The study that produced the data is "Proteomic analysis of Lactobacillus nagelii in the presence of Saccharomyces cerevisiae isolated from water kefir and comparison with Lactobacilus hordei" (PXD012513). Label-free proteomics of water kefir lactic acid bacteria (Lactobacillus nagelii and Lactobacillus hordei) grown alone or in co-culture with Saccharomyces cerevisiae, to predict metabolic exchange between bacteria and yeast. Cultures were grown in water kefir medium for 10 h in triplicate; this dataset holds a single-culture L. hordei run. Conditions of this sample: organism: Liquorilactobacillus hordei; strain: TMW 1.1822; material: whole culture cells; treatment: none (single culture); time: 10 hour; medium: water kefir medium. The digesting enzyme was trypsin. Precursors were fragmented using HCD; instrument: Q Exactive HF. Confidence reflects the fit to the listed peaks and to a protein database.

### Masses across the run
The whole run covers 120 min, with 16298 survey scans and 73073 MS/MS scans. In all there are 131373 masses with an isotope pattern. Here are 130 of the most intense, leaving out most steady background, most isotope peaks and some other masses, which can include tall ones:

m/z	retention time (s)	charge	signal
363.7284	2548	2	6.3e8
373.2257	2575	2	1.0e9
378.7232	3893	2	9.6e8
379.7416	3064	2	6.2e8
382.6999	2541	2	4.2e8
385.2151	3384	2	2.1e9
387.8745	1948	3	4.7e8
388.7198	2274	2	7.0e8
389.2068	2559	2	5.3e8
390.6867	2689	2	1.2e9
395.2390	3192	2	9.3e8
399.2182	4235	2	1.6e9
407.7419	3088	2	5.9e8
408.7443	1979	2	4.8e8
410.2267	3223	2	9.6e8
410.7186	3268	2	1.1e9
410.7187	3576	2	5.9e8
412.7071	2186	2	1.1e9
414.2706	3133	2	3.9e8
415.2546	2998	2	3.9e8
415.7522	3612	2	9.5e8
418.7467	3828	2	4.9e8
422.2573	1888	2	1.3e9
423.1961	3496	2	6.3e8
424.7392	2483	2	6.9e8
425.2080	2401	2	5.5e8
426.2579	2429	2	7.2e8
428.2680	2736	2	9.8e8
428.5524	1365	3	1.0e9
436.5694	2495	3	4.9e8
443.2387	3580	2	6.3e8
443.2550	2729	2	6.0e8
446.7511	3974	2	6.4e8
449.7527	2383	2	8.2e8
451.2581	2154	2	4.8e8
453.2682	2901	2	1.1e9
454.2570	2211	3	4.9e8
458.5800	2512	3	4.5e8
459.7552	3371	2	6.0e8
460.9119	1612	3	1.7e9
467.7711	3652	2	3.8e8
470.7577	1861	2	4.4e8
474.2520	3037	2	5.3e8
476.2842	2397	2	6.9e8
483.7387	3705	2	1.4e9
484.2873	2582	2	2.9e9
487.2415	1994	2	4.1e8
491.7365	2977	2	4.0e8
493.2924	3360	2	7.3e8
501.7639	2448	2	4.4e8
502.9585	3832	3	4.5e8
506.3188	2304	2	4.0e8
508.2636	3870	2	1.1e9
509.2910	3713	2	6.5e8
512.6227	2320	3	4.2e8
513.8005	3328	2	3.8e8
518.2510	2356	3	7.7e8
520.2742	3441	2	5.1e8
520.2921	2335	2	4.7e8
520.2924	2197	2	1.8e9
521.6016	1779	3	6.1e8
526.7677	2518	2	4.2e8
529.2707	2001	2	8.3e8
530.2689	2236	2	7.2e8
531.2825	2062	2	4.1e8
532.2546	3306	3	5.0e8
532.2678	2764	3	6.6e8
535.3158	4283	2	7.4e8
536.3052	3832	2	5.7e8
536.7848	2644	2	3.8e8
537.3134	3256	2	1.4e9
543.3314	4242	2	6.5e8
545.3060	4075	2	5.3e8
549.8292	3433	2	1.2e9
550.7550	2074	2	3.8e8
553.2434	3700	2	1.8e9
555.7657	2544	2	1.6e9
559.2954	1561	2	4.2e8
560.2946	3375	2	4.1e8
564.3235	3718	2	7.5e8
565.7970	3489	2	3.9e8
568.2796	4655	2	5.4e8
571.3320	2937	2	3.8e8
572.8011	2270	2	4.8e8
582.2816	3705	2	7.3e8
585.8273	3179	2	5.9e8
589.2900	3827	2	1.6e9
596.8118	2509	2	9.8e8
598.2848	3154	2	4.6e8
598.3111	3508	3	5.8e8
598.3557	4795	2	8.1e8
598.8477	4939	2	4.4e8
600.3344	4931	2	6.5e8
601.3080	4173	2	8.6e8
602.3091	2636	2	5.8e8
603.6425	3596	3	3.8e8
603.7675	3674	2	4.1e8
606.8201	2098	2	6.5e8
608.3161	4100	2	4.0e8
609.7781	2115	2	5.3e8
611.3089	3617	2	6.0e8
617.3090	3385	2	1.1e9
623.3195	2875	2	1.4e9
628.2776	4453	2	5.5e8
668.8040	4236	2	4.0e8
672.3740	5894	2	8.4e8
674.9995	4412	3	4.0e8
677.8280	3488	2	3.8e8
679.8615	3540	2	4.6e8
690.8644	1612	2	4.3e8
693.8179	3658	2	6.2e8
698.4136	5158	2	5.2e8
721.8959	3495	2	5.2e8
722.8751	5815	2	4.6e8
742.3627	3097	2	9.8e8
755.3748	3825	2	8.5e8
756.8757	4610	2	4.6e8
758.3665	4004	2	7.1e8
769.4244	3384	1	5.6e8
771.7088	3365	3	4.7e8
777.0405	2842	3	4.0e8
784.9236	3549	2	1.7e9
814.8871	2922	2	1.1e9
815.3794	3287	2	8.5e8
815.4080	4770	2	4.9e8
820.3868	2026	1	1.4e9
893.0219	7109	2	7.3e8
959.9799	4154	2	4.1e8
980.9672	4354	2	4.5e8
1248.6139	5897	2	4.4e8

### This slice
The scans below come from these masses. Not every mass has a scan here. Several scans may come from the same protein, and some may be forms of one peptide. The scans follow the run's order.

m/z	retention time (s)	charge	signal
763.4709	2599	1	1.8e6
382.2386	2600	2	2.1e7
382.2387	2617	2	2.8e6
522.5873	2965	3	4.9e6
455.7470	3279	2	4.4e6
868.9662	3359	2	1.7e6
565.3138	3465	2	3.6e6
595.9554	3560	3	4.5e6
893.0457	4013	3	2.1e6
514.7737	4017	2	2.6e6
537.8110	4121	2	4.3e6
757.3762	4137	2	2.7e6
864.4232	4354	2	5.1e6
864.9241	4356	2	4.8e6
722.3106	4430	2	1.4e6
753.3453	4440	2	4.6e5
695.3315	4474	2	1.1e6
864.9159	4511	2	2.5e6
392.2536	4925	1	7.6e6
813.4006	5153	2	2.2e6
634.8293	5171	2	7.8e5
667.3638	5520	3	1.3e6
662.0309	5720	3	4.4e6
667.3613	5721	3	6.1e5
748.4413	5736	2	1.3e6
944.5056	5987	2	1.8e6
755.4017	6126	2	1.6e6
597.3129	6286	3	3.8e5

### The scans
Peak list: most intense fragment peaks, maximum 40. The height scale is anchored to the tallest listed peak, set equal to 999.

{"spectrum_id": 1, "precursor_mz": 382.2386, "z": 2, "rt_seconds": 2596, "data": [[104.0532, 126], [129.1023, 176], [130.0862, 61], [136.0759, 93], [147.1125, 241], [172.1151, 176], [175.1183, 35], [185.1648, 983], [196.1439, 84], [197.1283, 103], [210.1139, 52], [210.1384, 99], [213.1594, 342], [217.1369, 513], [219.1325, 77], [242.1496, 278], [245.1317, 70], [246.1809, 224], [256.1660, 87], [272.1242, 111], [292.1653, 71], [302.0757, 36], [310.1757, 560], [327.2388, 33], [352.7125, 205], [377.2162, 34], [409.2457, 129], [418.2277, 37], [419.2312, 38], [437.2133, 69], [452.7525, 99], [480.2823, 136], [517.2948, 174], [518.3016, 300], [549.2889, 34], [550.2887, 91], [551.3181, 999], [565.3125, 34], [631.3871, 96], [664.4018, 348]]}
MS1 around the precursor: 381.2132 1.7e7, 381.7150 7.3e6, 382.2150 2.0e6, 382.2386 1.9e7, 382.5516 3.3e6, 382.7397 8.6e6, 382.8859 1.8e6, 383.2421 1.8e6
Best match: VIAGLYK
Est. probability: 0.99
Source protein: 23S rRNA (Uracil-5-)-methyltransferase RumA (BSQ49_08820, A0A3S6QRC2, Liquorilactobacillus hordei)
What each peak is:
129.1023 → y(1)-H2O
130.0862 → y(1)-NH3
136.0759 → Imm-Y
147.1125 → y(1)
185.1648 → a(2)
213.1594 → b(2)
242.1496 → internal IAG
292.1653 → y(2)-H2O
310.1757 → y(2)
480.2823 → y(4)
551.3181 → y(5)
664.4018 → y(6)

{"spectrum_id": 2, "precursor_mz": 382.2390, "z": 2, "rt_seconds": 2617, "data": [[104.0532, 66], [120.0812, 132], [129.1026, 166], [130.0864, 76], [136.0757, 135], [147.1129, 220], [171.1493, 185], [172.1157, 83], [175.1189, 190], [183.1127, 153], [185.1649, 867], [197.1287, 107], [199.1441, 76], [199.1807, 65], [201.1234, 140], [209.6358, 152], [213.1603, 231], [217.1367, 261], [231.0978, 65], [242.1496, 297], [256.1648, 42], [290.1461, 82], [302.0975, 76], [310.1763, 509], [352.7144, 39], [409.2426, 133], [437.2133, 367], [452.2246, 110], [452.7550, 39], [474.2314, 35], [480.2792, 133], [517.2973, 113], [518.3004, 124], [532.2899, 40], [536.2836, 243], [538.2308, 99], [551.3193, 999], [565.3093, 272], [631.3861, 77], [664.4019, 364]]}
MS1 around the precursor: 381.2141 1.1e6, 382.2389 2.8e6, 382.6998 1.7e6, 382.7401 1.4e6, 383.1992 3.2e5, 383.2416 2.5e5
The same precursor as scan 1 and at about the same time. The peaks in common include scan 1's b(2), y(1), y(2), y(4), y(5) and y(6).
Best match: VIAGLYK
Est. probability: 0.99
Source protein: 23S rRNA (Uracil-5-)-methyltransferase RumA (BSQ49_08820, A0A3S6QRC2, Liquorilactobacillus hordei)
What each peak is:
129.1026 → y(1)-H2O
130.0864 → y(1)-NH3
136.0757 → Imm-Y
147.1129 → y(1)
185.1649 → a(2)
213.1603 → b(2)
242.1496 → internal IAG
310.1763 → y(2)
480.2792 → y(4)
551.3193 → y(5)
664.4019 → y(6)

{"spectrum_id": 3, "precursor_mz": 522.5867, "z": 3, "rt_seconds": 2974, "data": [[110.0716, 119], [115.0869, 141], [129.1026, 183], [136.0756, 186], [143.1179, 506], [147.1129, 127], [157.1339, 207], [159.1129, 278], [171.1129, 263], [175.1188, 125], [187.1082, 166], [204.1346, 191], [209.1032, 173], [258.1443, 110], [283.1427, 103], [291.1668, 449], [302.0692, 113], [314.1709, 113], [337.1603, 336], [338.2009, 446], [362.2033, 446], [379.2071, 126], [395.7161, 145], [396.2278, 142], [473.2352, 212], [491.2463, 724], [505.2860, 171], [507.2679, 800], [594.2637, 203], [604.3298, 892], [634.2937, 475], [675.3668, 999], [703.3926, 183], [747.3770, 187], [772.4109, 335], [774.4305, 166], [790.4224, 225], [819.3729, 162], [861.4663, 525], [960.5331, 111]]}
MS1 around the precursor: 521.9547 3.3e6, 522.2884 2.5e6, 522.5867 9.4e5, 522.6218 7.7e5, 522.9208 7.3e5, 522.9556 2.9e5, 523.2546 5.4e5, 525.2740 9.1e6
Best match: THPNSGPQIGSWER
Est. probability: 0.90
Source protein: Transcriptional regulator (BSQ49_00960, A0A3S6QM74, Liquorilactobacillus hordei)
What each peak is:
110.0716 → Imm-H
175.1188 → y(1)
594.2637 → b(6)
634.2937 → y(5)
747.3770 → y(6)
819.3729 → b(8)

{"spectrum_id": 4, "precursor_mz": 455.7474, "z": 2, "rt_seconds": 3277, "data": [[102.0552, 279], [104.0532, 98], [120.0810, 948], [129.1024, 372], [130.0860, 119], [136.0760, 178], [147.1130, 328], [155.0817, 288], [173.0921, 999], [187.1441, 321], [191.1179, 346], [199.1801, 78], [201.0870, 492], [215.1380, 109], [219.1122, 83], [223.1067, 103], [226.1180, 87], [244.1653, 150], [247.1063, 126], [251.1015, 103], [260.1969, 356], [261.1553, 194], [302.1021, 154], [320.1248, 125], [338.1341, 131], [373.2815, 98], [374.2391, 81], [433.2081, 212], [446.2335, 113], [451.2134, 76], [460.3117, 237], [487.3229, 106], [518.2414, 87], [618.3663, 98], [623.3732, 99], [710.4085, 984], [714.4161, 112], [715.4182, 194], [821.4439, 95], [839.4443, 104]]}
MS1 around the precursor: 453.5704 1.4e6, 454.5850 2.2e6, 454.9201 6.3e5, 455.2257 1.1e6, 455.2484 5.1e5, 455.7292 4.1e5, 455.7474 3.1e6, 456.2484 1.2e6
Best match: AESYSILK
Est. probability: 0.99
Source protein: Transcriptional regulator (BSQ49_00960, A0A3S6QM74, Liquorilactobacillus hordei)
What each peak is:
102.0552 → Imm-E
129.1024 → y(1)-H2O
130.0860 → y(1)-NH3
136.0760 → Imm-Y
147.1130 → y(1)
173.0921 → a(2)
201.0870 → b(2)
223.1067 → internal SY-CO
251.1015 → internal SY
260.1969 → y(2)
320.1248 → internal SYS-H2O
338.1341 → internal SYS
373.2815 → y(3)
460.3117 → y(4)
623.3732 → y(5)
710.4085 → y(6)
821.4439 → y(7)-H2O
839.4443 → y(7)

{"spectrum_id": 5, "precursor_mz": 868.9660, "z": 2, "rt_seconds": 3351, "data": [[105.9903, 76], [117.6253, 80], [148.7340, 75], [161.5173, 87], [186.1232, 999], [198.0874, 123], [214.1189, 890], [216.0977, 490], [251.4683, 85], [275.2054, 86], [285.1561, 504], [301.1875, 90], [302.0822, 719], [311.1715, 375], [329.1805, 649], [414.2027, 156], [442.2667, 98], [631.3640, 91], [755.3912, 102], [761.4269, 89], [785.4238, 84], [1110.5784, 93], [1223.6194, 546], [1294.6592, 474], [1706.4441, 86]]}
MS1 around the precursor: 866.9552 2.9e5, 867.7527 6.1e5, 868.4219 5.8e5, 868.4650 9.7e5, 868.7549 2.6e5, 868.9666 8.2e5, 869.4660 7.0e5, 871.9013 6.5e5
Best match: NTIIAGGPASVTTYDKK picked at isotope +1
Est. probability: 0.90
Source protein: Zn-dependent alcohol dehydrogenase (BSQ49_09900, A0A3S6QQT6, Liquorilactobacillus hordei)
What each peak is:
198.0874 → b(2)-H2O
216.0977 → b(2)
275.2054 → y(2)
301.1875 → a(3)
311.1715 → b(3)-H2O
329.1805 → b(3)
442.2667 → b(4)
755.3912 → y(6)
1223.6194 → y(12)
1294.6592 → y(13)

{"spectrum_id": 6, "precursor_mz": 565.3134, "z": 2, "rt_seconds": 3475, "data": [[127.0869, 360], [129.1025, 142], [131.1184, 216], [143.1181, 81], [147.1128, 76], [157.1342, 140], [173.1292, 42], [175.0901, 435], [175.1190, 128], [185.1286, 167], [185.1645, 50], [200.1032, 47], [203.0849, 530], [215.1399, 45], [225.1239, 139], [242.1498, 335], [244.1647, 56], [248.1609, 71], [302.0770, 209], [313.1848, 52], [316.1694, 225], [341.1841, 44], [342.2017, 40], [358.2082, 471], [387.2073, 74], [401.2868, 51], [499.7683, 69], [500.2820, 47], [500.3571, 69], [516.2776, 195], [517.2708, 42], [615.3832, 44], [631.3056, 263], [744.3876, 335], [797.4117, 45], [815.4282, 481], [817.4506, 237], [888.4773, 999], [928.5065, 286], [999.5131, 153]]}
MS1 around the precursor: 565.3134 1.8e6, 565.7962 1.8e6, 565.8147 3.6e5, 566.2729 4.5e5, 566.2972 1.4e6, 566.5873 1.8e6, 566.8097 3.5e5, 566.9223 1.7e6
Best match: IQASDDVIIR
Est. probability: 0.99
Source protein: Zn-dependent alcohol dehydrogenase (BSQ49_09900, A0A3S6QQT6, Liquorilactobacillus hordei)
What each peak is:
175.1190 → y(1)
225.1239 → b(2)-NH3
242.1498 → b(2)
313.1848 → b(3)
401.2868 → y(3)
499.7683 → y(9)-H2O++
500.3571 → y(4)
615.3832 → y(5)
888.4773 → y(8)
999.5131 → y(9)-NH3
Probable co-eluting peptide: AMIALDGTPNK (2+, m/z 565.80): y(1) 147.1128, b(2) 203.0849, b(3) 316.1694, y(3) 358.2082, b(4) 387.2073, y(5) 516.2776, y(6) 631.3056, y(7) 744.3876, y(8) 815.4282, y(9) 928.5065

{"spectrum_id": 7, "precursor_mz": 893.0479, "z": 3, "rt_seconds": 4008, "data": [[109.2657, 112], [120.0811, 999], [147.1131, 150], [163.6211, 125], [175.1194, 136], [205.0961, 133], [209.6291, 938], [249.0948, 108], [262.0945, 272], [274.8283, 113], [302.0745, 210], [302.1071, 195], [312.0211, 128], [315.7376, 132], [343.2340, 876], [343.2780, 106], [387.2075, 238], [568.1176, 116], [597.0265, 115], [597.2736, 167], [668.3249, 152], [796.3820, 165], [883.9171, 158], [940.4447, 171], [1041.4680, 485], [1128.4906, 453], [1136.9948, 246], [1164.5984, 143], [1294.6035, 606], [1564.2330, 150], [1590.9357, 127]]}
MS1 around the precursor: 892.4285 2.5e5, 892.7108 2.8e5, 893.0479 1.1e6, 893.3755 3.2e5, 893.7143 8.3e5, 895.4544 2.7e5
Best match: AGFEGGC[Carbamidomethyl]LNHEDNFSTGSQAQYMR picked at isotope +1
Est. probability: 0.85
Source protein: Zn-dependent alcohol dehydrogenase (BSQ49_09900, A0A3S6QQT6, Liquorilactobacillus hordei)
What each peak is:
120.0811 → Imm-F
175.1194 → y(1)
597.2736 → y(4)
668.3249 → y(5)
796.3820 → y(6)
940.4447 → y(8)
1041.4680 → y(9)
1128.4906 → y(10)

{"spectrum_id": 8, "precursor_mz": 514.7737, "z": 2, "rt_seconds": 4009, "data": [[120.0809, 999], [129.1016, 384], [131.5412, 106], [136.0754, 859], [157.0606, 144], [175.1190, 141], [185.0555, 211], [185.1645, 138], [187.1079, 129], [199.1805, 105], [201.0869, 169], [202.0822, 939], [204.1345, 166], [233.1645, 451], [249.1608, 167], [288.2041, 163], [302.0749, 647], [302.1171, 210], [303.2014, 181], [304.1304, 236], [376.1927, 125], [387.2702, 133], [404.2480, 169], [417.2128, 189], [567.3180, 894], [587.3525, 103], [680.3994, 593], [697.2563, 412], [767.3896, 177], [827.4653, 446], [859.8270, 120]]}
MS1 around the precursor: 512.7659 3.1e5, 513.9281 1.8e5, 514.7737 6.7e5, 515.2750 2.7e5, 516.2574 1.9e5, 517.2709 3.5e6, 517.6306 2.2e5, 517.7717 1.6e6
Best match: SNFLYTVGK
Est. probability: 0.99
Source protein: 23S rRNA (Uracil-5-)-methyltransferase RumA (BSQ49_08820, A0A3S6QRC2, Liquorilactobacillus hordei)
What each peak is:
120.0809 → Imm-F
129.1016 → y(1)-H2O
136.0754 → Imm-Y
185.0555 → b(2)-NH3
187.1079 → y(2)-NH3
202.0822 → b(2)
204.1345 → y(2)
303.2014 → y(3)
404.2480 → y(4)
567.3180 → y(5)
680.3994 → y(6)
827.4653 → y(7)

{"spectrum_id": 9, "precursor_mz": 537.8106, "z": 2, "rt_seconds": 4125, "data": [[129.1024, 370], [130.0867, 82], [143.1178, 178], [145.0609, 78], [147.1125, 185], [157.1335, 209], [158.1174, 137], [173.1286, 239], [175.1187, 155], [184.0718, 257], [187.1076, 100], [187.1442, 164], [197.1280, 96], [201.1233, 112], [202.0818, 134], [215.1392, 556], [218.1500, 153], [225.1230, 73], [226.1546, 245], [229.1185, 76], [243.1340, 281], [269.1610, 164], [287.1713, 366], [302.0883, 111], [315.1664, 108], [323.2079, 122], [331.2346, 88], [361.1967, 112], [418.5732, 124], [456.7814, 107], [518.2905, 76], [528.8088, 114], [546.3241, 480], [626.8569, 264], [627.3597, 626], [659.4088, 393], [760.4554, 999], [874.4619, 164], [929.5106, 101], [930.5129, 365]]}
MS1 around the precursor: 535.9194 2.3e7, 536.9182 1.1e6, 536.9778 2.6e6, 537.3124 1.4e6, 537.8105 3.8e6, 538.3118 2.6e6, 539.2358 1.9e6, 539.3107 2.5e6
Best match: GSGLTLSQLAK
Est. probability: 0.99
Source protein: Transcriptional regulator (BSQ49_00960, A0A3S6QM74, Liquorilactobacillus hordei)
What each peak is:
129.1024 → y(1)-H2O
130.0867 → y(1)-NH3
145.0609 → b(2)
147.1125 → y(1)
184.0718 → b(3)-H2O
201.1233 → y(2)-NH3
202.0818 → b(3)
218.1500 → y(2)
287.1713 → a(4)
315.1664 → b(4)
331.2346 → y(3)
456.7814 → y(9)-H2O++
528.8088 → prec-H2O++
546.3241 → y(5)
659.4088 → y(6)
760.4554 → y(7)

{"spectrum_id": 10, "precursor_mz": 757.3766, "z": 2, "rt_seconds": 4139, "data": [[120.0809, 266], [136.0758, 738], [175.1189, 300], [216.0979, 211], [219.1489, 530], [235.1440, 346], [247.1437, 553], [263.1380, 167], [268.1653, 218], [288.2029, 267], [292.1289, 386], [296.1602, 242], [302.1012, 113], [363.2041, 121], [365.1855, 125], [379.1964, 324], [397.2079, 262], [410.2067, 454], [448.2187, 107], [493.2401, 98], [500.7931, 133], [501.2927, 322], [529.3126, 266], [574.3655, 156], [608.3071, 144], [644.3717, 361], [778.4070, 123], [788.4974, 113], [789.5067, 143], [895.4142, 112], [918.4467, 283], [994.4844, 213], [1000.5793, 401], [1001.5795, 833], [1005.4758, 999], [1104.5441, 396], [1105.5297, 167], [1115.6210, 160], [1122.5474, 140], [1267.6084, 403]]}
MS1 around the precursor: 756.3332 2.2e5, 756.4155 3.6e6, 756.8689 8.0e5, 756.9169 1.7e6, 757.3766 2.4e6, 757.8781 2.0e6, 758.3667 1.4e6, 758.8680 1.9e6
Best match: FVYVSC[Carbamidomethyl]NPSTLAR
Est. probability: 0.99
Source protein: 23S rRNA (Uracil-5-)-methyltransferase RumA (BSQ49_08820, A0A3S6QRC2, Liquorilactobacillus hordei)
What each peak is:
120.0809 → Imm-F
136.0758 → Imm-Y
175.1189 → y(1)
219.1489 → a(2)
235.1440 → internal VY-CO
247.1437 → b(2)
263.1380 → internal VY
410.2067 → b(3)
529.3126 → y(5)-H2O
644.3717 → y(6)
918.4467 → y(8)
1005.4758 → y(9)
1104.5441 → y(10)
1267.6084 → y(11)

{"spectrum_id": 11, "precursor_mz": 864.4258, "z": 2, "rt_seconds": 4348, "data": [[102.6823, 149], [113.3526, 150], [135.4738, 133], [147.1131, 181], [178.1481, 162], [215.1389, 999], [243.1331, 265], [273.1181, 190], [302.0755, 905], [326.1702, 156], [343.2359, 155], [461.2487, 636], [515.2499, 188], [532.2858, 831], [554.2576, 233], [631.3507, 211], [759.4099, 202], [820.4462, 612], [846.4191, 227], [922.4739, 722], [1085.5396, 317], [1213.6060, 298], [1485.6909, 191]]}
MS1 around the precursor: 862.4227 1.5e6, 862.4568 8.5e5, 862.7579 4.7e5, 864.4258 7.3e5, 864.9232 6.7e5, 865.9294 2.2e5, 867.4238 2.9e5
Best match: EITGNGAYYQVAWQK
Est. probability: 0.99
Source protein: Uncharacterized protein (BSQ49_12185, A0A3Q8CL68, Liquorilactobacillus hordei)
What each peak is:
147.1131 → y(1)
215.1389 → a(2)
243.1331 → b(2)
273.1181 → internal TGN
326.1702 → b(3)-H2O
461.2487 → y(3)
515.2499 → b(5)
532.2858 → y(4)
554.2576 → b(6)-H2O
631.3507 → y(5)
759.4099 → y(6)
922.4739 → y(7)
1085.5396 → y(8)
1213.6060 → y(10)
1485.6909 → y(13)

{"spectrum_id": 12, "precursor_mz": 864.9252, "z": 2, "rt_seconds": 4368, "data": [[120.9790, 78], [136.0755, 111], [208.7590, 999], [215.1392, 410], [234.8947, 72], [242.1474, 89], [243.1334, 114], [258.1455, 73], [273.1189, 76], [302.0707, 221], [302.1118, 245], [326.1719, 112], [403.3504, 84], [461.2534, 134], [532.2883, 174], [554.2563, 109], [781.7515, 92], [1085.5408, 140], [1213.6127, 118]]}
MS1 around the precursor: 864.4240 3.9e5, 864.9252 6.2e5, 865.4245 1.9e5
Best match: EITGNGAYYQVAWQK picked at isotope +1
Est. probability: 0.90
Source protein: Uncharacterized protein (BSQ49_12185, A0A3Q8CL68, Liquorilactobacillus hordei)
What each peak is:
136.0755 → Imm-Y
215.1392 → a(2)
243.1334 → b(2)
258.1455 → y(2)-NH3
273.1189 → internal TGN
326.1719 → b(3)-H2O
461.2534 → y(3)
532.2883 → y(4)
554.2563 → b(6)-H2O
1085.5408 → y(8)
1213.6127 → y(10)

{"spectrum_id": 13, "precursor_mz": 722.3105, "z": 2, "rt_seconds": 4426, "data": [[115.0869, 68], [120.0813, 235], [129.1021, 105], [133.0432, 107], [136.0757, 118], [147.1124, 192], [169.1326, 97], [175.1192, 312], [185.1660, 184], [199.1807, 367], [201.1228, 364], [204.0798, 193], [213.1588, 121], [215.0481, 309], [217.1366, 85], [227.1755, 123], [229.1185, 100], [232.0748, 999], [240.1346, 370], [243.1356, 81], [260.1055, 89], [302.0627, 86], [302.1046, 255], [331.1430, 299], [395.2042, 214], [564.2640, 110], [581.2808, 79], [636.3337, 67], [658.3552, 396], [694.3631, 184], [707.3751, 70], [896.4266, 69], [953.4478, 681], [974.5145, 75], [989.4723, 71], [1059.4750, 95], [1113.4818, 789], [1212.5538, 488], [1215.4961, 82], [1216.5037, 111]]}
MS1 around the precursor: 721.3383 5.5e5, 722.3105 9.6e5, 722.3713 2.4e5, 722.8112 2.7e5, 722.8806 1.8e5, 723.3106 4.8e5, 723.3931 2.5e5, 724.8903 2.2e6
Best match: AC[Carbamidomethyl]VC[Carbamidomethyl]GSDLWGYR
Est. probability: 0.99
Source protein: Zn-dependent alcohol dehydrogenase (BSQ49_09900, A0A3S6QQT6, Liquorilactobacillus hordei)
What each peak is:
133.0432 → Imm-C(cam)
136.0757 → Imm-Y
175.1192 → y(1)
201.1228 → internal DL-CO
204.0798 → a(2)
229.1185 → internal DL
232.0748 → b(2)
260.1055 → internal C[Carbamidomethyl]V
331.1430 → b(3)
395.2042 → y(3)
581.2808 → y(4)
694.3631 → y(5)
896.4266 → y(7)
953.4478 → y(8)
1113.4818 → y(9)
1212.5538 → y(10)

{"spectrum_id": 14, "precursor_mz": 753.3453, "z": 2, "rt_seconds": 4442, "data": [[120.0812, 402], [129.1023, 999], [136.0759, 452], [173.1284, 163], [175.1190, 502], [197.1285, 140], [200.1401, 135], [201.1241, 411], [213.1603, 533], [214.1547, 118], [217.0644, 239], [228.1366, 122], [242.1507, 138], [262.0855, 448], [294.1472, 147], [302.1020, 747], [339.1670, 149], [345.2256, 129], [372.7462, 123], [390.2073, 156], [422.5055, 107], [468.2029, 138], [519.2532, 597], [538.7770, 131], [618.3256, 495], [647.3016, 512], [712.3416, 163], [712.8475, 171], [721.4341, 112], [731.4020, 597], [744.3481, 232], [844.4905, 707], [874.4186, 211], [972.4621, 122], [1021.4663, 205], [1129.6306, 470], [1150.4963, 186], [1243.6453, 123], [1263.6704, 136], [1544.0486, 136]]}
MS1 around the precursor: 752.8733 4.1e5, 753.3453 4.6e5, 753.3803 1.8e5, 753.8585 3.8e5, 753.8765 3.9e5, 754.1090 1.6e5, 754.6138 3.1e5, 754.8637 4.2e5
Best match: QLNEM[Oxidation]NIDDELR
Est. probability: 0.90
Source protein: Transcriptional regulator (BSQ49_00960, A0A3S6QM74, Liquorilactobacillus hordei)
What each peak is:
175.1190 → y(1)
214.1547 → a(2)
242.1507 → b(2)
339.1670 → b(3)-NH3
468.2029 → b(4)-NH3
647.3016 → y(5)
744.3481 → prec-H2O++
874.4186 → y(7)
1021.4663 → y(8)
1150.4963 → y(9)
Probable co-eluting peptide: M[Oxidation]NNGDILLVENTR (2+, m/z 752.87): b(2) 262.0855, y(3) 390.2073, y(4) 519.2532, y(5) 618.3256, y(6) 731.4020, y(7) 844.4905, y(10) 1129.6306

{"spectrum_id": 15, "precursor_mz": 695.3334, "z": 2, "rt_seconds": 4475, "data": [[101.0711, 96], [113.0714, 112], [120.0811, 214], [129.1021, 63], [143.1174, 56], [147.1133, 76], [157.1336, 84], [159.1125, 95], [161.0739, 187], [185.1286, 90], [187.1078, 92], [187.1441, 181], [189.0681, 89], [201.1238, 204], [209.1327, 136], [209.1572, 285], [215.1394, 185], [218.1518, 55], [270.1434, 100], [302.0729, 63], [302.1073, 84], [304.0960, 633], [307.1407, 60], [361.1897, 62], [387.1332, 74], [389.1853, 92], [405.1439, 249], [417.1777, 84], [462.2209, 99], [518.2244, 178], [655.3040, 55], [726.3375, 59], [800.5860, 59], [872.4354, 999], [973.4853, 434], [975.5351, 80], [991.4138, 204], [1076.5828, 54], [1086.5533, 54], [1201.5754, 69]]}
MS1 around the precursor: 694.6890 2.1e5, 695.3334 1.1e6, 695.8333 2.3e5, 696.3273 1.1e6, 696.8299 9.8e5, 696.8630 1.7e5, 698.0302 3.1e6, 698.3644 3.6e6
Best match: GMDITPEAIEDAK
Est. probability: 0.99
Source protein: 23S rRNA (Uracil-5-)-methyltransferase RumA (BSQ49_08820, A0A3S6QRC2, Liquorilactobacillus hordei)
What each peak is:
129.1021 → y(1)-H2O
147.1133 → y(1)
157.1336 → internal AI-CO
161.0739 → a(2)
185.1286 → internal AI
187.1441 → internal IT-CO
189.0681 → b(2)
201.1238 → y(2)-NH3
215.1394 → internal IT
218.1518 → y(2)
304.0960 → b(3)
389.1853 → a(4)
417.1777 → b(4)
462.2209 → y(4)
518.2244 → b(5)
872.4354 → y(8)
973.4853 → y(9)
1086.5533 → y(10)
1201.5754 → y(11)

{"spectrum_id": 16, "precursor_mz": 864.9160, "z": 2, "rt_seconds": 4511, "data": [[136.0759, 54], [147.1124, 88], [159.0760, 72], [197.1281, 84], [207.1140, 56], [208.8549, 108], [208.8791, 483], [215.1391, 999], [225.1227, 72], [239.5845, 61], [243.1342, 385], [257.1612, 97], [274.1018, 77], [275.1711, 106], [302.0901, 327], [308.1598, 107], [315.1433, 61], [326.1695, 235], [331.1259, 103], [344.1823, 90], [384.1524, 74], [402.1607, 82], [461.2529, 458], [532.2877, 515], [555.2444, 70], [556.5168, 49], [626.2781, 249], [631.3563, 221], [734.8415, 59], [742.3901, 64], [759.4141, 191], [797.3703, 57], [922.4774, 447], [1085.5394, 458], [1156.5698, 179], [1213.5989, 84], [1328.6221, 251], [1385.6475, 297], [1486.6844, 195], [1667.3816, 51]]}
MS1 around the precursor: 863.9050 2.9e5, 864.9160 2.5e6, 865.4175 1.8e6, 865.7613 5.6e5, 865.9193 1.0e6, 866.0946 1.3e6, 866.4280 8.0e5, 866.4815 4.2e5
Against scan 11, this peptide measures about 0.98 Da heavier. The peaks in common include scan 11's y(1), y(3), y(4), y(5), y(6), y(7), y(8) and y(10). Moved by the same mass: that scan's y(13) to 1486.6844.
Best match: EITGN[Deamidated]GAYYQVAWQK
Est. probability: 0.99
Source protein: Uncharacterized protein (BSQ49_12185, A0A3Q8CL68, Liquorilactobacillus hordei)
What each peak is:
136.0759 → Imm-Y
147.1124 → y(1)
159.0760 → internal TG
215.1391 → a(2)
225.1227 → b(2)-H2O
243.1342 → b(2)
257.1612 → y(2)-H2O
274.1018 → internal TGN[Deamidated]
275.1711 → y(2)
315.1433 → internal WQ
326.1695 → b(3)-H2O
331.1259 → internal TGN[Deamidated]G
344.1823 → b(3)
461.2529 → y(3)
532.2877 → y(4)
555.2444 → b(6)-H2O
626.2781 → b(7)-H2O
631.3563 → y(5)
734.8415 → y(13)-H2O++
742.3901 → y(6)-NH3
759.4141 → y(6)
922.4774 → y(7)
1085.5394 → y(8)
1156.5698 → y(9)
1213.5989 → y(10)
1328.6221 → y(11)
1385.6475 → y(12)
1486.6844 → y(13)

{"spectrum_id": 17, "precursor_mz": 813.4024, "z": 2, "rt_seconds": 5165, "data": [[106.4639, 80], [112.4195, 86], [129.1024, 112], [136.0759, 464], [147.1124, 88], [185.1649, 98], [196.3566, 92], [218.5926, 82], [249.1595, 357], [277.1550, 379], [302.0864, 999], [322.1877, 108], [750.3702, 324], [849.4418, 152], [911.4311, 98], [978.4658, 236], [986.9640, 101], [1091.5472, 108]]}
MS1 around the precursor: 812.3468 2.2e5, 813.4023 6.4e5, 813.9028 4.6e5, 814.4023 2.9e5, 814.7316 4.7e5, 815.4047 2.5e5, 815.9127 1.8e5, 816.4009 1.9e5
Best match: YLEELEVPVYDEK
Est. probability: 0.99
Source protein: 23S rRNA (Uracil-5-)-methyltransferase RumA (BSQ49_08820, A0A3S6QRC2, Liquorilactobacillus hordei)
What each peak is:
129.1024 → y(1)-H2O
136.0759 → Imm-Y
147.1124 → y(1)
249.1595 → a(2)
277.1550 → b(2)
750.3702 → y(6)
849.4418 → y(7)
978.4658 → y(8)
1091.5472 → y(9)

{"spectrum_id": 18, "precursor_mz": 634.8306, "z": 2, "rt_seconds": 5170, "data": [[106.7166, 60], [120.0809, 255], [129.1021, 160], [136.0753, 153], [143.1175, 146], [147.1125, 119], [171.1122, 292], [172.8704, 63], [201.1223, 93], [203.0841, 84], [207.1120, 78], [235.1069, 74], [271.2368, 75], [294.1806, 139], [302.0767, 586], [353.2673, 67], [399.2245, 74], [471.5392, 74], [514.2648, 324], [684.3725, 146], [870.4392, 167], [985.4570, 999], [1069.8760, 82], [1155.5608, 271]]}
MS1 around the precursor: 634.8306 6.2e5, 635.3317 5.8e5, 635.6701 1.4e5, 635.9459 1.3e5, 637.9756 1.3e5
Best match: LGIN[Deamidated]GEGIGYFK
Est. probability: 0.99
Source protein: 23S rRNA (Uracil-5-)-methyltransferase RumA (BSQ49_08820, A0A3S6QRC2, Liquorilactobacillus hordei)
What each peak is:
120.0809 → Imm-F
129.1021 → y(1)-H2O
136.0753 → Imm-Y
143.1175 → a(2)
147.1125 → y(1)
171.1122 → b(2)
294.1806 → y(2)
399.2245 → b(4)
514.2648 → y(4)
684.3725 → y(6)
870.4392 → y(8)
985.4570 → y(9)
1155.5608 → y(11)

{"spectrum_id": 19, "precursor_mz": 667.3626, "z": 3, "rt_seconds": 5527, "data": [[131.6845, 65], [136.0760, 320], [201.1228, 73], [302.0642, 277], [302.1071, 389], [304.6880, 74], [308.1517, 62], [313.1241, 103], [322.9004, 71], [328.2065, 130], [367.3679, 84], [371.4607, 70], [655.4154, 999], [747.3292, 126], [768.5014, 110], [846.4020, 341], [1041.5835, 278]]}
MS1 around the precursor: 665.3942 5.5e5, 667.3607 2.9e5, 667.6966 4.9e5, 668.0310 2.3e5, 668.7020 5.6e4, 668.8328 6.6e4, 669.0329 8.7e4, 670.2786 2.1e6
Best match: M[Oxidation]DNKLEVIGSELPVLQAK
Est. probability: 0.90
Source protein: Uncharacterized protein (BSQ49_12185, A0A3Q8CL68, Liquorilactobacillus hordei)
What each peak is:
201.1228 → y(2)-NH3
328.2065 → y(6)++
655.4154 → y(6)
747.3292 → b(6)
768.5014 → y(7)
846.4020 → b(7)
1041.5835 → y(10)

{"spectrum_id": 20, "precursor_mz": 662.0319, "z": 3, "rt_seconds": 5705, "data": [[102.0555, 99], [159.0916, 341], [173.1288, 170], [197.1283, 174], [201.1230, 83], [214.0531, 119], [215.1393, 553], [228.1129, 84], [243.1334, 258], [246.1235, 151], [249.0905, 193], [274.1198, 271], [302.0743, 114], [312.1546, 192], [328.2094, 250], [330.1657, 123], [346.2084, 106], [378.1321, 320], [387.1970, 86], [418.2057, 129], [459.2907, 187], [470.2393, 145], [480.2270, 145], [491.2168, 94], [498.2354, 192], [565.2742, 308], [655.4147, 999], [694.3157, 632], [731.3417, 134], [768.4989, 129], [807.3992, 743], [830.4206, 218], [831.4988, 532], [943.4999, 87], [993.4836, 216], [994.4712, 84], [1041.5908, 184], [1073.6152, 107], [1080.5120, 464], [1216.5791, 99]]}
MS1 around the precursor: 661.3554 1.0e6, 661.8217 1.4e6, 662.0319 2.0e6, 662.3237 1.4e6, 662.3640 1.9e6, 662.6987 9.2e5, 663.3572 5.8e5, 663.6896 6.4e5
Against scan 19, this peptide measures about 15.99 Da lighter. The peaks in common include that scan's y(6), y(6)++, y(7) and y(10). Shifted by that mass: scan 19's b(6) to 731.3417, b(7) to 830.4206.
Best match: MDNKLEVIGSELPVLQAK
Est. probability: 0.90
Source protein: Uncharacterized protein (BSQ49_12185, A0A3Q8CL68, Liquorilactobacillus hordei)
What each peak is:
102.0555 → Imm-E
201.1230 → y(2)-NH3
312.1546 → internal SEL-H2O
328.2094 → y(6)++
330.1657 → internal SEL
346.2084 → y(3)
459.2907 → y(4)
655.4147 → y(6)
731.3417 → b(6)
768.4989 → y(7)
830.4206 → b(7)
943.4999 → b(8)
1041.5908 → y(10)
1216.5791 → b(11)

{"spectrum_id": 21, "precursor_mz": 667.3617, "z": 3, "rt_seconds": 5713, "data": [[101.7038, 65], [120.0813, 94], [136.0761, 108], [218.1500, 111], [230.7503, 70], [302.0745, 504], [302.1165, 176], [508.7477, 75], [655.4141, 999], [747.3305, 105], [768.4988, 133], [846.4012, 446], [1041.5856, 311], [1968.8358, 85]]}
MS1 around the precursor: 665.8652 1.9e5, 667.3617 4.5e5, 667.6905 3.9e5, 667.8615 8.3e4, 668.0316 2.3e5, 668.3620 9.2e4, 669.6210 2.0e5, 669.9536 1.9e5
Same precursor as scan 19, but 3 min later. Recurring here: that scan's b(6), b(7), y(6), y(7) and y(10).
Best match: M[Oxidation]DNKLEVIGSELPVLQAK
Est. probability: 0.90
Source protein: Uncharacterized protein (BSQ49_12185, A0A3Q8CL68, Liquorilactobacillus hordei)
What each peak is:
218.1500 → y(2)
508.7477 → b(9)++
655.4141 → y(6)
747.3305 → b(6)
768.4988 → y(7)
846.4012 → b(7)
1041.5856 → y(10)

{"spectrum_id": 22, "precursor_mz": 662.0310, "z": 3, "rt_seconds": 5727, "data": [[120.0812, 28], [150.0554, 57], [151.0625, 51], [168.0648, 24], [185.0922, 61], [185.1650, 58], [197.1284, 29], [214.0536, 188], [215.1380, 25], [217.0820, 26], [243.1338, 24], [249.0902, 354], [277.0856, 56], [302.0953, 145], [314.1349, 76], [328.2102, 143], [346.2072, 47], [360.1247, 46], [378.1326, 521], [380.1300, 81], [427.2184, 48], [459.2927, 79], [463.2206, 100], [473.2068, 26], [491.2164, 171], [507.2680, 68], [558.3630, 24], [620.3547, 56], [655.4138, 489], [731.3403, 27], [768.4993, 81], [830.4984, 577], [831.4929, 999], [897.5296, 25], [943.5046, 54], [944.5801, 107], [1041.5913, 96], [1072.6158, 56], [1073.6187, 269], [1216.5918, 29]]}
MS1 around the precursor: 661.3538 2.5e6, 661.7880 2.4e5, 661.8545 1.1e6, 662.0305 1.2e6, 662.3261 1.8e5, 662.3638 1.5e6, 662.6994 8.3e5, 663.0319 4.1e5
Same precursor as scan 20 and at about the same time. Shared peaks include scan 20's b(8), b(11), y(3), y(4), y(6), y(6)++, y(7) and y(10).
Best match: MDNKLEVIGSELPVLQAK
Est. probability: 0.90
Source protein: Uncharacterized protein (BSQ49_12185, A0A3Q8CL68, Liquorilactobacillus hordei)
What each peak is:
328.2102 → y(6)++
346.2072 → y(3)
427.2184 → internal SELP
459.2927 → y(4)
558.3630 → y(5)
655.4138 → y(6)
731.3403 → b(6)
768.4993 → y(7)
897.5296 → y(8)
943.5046 → b(8)
1041.5913 → y(10)
1216.5918 → b(11)
Probable co-eluting peptide: TM[Oxidation]ELPIIANFR (2+, m/z 660.85): b(2) 249.0902, b(3) 378.1326, b(4) 491.2164, y(4) 507.2680, y(5) 620.3547, y(9) 1072.6158

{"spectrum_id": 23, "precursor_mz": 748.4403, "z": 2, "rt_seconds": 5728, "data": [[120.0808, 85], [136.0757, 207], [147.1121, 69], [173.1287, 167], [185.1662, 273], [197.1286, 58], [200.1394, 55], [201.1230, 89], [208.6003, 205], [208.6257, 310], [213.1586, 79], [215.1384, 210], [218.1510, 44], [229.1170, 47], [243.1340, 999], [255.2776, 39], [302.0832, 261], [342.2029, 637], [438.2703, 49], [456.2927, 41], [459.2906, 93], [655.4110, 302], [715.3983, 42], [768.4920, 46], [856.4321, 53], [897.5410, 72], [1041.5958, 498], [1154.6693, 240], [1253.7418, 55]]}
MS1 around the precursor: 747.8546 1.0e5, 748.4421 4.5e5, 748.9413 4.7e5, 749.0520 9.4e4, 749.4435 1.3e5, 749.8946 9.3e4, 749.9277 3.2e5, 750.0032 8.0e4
Relative to scan 22, the neutral mass is about 488.21 Da lighter. Recurring here: scan 22's y(4), y(6), y(7), y(8) and y(10). Moved by the same mass: scan 22's b(6) to 243.1340 (b(2) here).
Best match: LEVIGSELPVLQAK
Est. probability: 0.99
Source protein: Uncharacterized protein (BSQ49_12185, A0A3Q8CL68, Liquorilactobacillus hordei)
What each peak is:
147.1121 → y(1)
185.1662 → internal VI-CO
197.1286 → internal PV
200.1394 → y(2)-H2O
201.1230 → y(2)-NH3
213.1586 → internal VI
215.1384 → a(2)
218.1510 → y(2)
229.1170 → internal EV
243.1340 → b(2)
342.2029 → b(3)
438.2703 → internal PVLQ
459.2906 → y(4)
655.4110 → y(6)
768.4920 → y(7)
897.5410 → y(8)
1041.5958 → y(10)
1154.6693 → y(11)
1253.7418 → y(12)

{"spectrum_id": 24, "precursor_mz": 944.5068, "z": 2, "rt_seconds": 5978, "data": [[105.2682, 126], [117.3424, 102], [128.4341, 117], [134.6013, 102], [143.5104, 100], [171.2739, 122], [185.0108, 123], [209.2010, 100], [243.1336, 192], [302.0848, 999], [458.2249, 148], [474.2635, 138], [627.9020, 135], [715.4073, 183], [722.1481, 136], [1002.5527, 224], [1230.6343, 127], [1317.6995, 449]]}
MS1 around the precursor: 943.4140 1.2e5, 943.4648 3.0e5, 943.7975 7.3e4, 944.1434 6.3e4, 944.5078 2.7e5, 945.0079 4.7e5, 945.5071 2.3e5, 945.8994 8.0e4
Best match: IETNLSEVTSVLQNVNK
Est. probability: 0.90
Source protein: 23S rRNA (Uracil-5-)-methyltransferase RumA (BSQ49_08820, A0A3S6QRC2, Liquorilactobacillus hordei)
What each peak is:
243.1336 → b(2)
458.2249 → b(4)
474.2635 → y(4)
715.4073 → y(6)
1002.5527 → y(9)
1317.6995 → y(12)

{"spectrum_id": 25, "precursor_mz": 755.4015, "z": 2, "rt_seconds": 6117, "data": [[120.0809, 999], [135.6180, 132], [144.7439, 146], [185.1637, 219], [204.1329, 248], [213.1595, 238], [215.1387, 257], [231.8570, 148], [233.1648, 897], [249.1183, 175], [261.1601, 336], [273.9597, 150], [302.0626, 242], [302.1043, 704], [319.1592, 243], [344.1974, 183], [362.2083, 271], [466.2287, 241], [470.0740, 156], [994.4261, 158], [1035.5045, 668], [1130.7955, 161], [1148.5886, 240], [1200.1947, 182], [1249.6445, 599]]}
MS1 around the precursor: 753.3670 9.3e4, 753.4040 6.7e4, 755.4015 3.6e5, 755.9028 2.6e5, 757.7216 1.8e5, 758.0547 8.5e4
Best match: IFTLNNDLIFDGK
Est. probability: 0.99
Source protein: Transcriptional regulator (BSQ49_00960, A0A3S6QM74, Liquorilactobacillus hordei)
What each peak is:
120.0809 → Imm-F
204.1329 → y(2)
215.1387 → internal TL
233.1648 → a(2)
261.1601 → b(2)
319.1592 → y(3)
344.1974 → b(3)-H2O
362.2083 → b(3)
466.2287 → y(4)
1035.5045 → y(9)
1148.5886 → y(10)
1249.6445 → y(11)

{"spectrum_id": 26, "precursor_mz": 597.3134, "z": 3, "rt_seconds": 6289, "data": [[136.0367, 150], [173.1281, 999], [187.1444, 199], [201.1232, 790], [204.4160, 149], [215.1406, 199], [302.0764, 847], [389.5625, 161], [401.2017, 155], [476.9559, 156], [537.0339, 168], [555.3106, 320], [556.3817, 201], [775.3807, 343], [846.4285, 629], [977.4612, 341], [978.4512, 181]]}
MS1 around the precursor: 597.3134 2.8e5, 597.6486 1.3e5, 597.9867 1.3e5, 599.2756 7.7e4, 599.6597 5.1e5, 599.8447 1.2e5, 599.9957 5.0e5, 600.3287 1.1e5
Best match: SLLTLADVMATGYHAAR
Est. probability: 0.90
Source protein: Zn-dependent alcohol dehydrogenase (BSQ49_09900, A0A3S6QQT6, Liquorilactobacillus hordei)
What each peak is:
173.1281 → a(2)
187.1444 → internal LT-CO
201.1232 → b(2)
215.1406 → internal LT
401.2017 → internal TLAD
775.3807 → y(7)
846.4285 → y(8)
977.4612 → y(9)

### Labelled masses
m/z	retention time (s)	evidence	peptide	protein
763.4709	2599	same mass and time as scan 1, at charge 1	VIAGLYK	23S rRNA (Uracil-5-)-methyltransferase RumA (A0A3S6QRC2)
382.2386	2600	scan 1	VIAGLYK	23S rRNA (Uracil-5-)-methyltransferase RumA (A0A3S6QRC2)
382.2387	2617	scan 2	VIAGLYK	23S rRNA (Uracil-5-)-methyltransferase RumA (A0A3S6QRC2)
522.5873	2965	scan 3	THPNSGPQIGSWER	Transcriptional regulator (A0A3S6QM74)
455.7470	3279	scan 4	AESYSILK	Transcriptional regulator (A0A3S6QM74)
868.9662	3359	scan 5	NTIIAGGPASVTTYDKK picked at isotope +1	Zn-dependent alcohol dehydrogenase (A0A3S6QQT6)
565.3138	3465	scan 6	IQASDDVIIR	Zn-dependent alcohol dehydrogenase (A0A3S6QQT6)
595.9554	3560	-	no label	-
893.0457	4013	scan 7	AGFEGGC[Carbamidomethyl]LNHEDNFSTGSQAQYMR picked at isotope +1	Zn-dependent alcohol dehydrogenase (A0A3S6QQT6)
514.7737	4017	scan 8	SNFLYTVGK	23S rRNA (Uracil-5-)-methyltransferase RumA (A0A3S6QRC2)
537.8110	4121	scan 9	GSGLTLSQLAK	Transcriptional regulator (A0A3S6QM74)
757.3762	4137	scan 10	FVYVSC[Carbamidomethyl]NPSTLAR	23S rRNA (Uracil-5-)-methyltransferase RumA (A0A3S6QRC2)
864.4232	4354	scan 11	EITGNGAYYQVAWQK	Uncharacterized protein (A0A3Q8CL68)
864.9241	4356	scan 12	EITGNGAYYQVAWQK picked at isotope +1	Uncharacterized protein (A0A3Q8CL68)
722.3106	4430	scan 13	AC[Carbamidomethyl]VC[Carbamidomethyl]GSDLWGYR	Zn-dependent alcohol dehydrogenase (A0A3S6QQT6)
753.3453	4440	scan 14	QLNEM[Oxidation]NIDDELR	Transcriptional regulator (A0A3S6QM74)
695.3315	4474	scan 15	GMDITPEAIEDAK	23S rRNA (Uracil-5-)-methyltransferase RumA (A0A3S6QRC2)
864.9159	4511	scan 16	EITGN[Deamidated]GAYYQVAWQK	Uncharacterized protein (A0A3Q8CL68)
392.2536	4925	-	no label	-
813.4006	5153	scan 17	YLEELEVPVYDEK	23S rRNA (Uracil-5-)-methyltransferase RumA (A0A3S6QRC2)
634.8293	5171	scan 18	LGIN[Deamidated]GEGIGYFK	23S rRNA (Uracil-5-)-methyltransferase RumA (A0A3S6QRC2)
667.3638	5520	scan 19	M[Oxidation]DNKLEVIGSELPVLQAK	Uncharacterized protein (A0A3Q8CL68)
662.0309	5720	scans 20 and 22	MDNKLEVIGSELPVLQAK	Uncharacterized protein (A0A3Q8CL68)
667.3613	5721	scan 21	M[Oxidation]DNKLEVIGSELPVLQAK	Uncharacterized protein (A0A3Q8CL68)
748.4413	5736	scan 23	LEVIGSELPVLQAK	Uncharacterized protein (A0A3Q8CL68)
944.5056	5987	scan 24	IETNLSEVTSVLQNVNK	23S rRNA (Uracil-5-)-methyltransferase RumA (A0A3S6QRC2)
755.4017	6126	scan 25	IFTLNNDLIFDGK	Transcriptional regulator (A0A3S6QM74)
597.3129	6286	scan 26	SLLTLADVMATGYHAAR	Zn-dependent alcohol dehydrogenase (A0A3S6QQT6)

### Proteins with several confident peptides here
- Scans 1, 2, 8, 10, 15, 17, 18 and 24: 7 peptides of 23S rRNA (Uracil-5-)-methyltransferase RumA (BSQ49_08820, A0A3S6QRC2, Liquorilactobacillus hordei). These scans cover residues 28-39, 155-161, 190-202, 243-259, 345-357, 366-374 and 417-429 of its 468 residues.
- Scans 3, 4, 9, 14 and 25: 5 peptides of Transcriptional regulator (BSQ49_00960, A0A3S6QM74, Liquorilactobacillus hordei). These scans cover residues 12-48, 85-97 and 105-112 of its 148 residues.
- Scans 5, 6, 7, 13 and 26: 5 peptides of Zn-dependent alcohol dehydrogenase (BSQ49_09900, A0A3S6QQT6, Liquorilactobacillus hordei). These scans cover residues 22-31, 35-46, 98-121, 146-162 and 284-300 of its 346 residues.
- Scans 11, 12, 16, 19, 20, 21, 22 and 23: 3 peptides of Uncharacterized protein (BSQ49_12185, A0A3Q8CL68, Liquorilactobacillus hordei). These scans cover residues 1-18 and 26-40 of its 71 residues.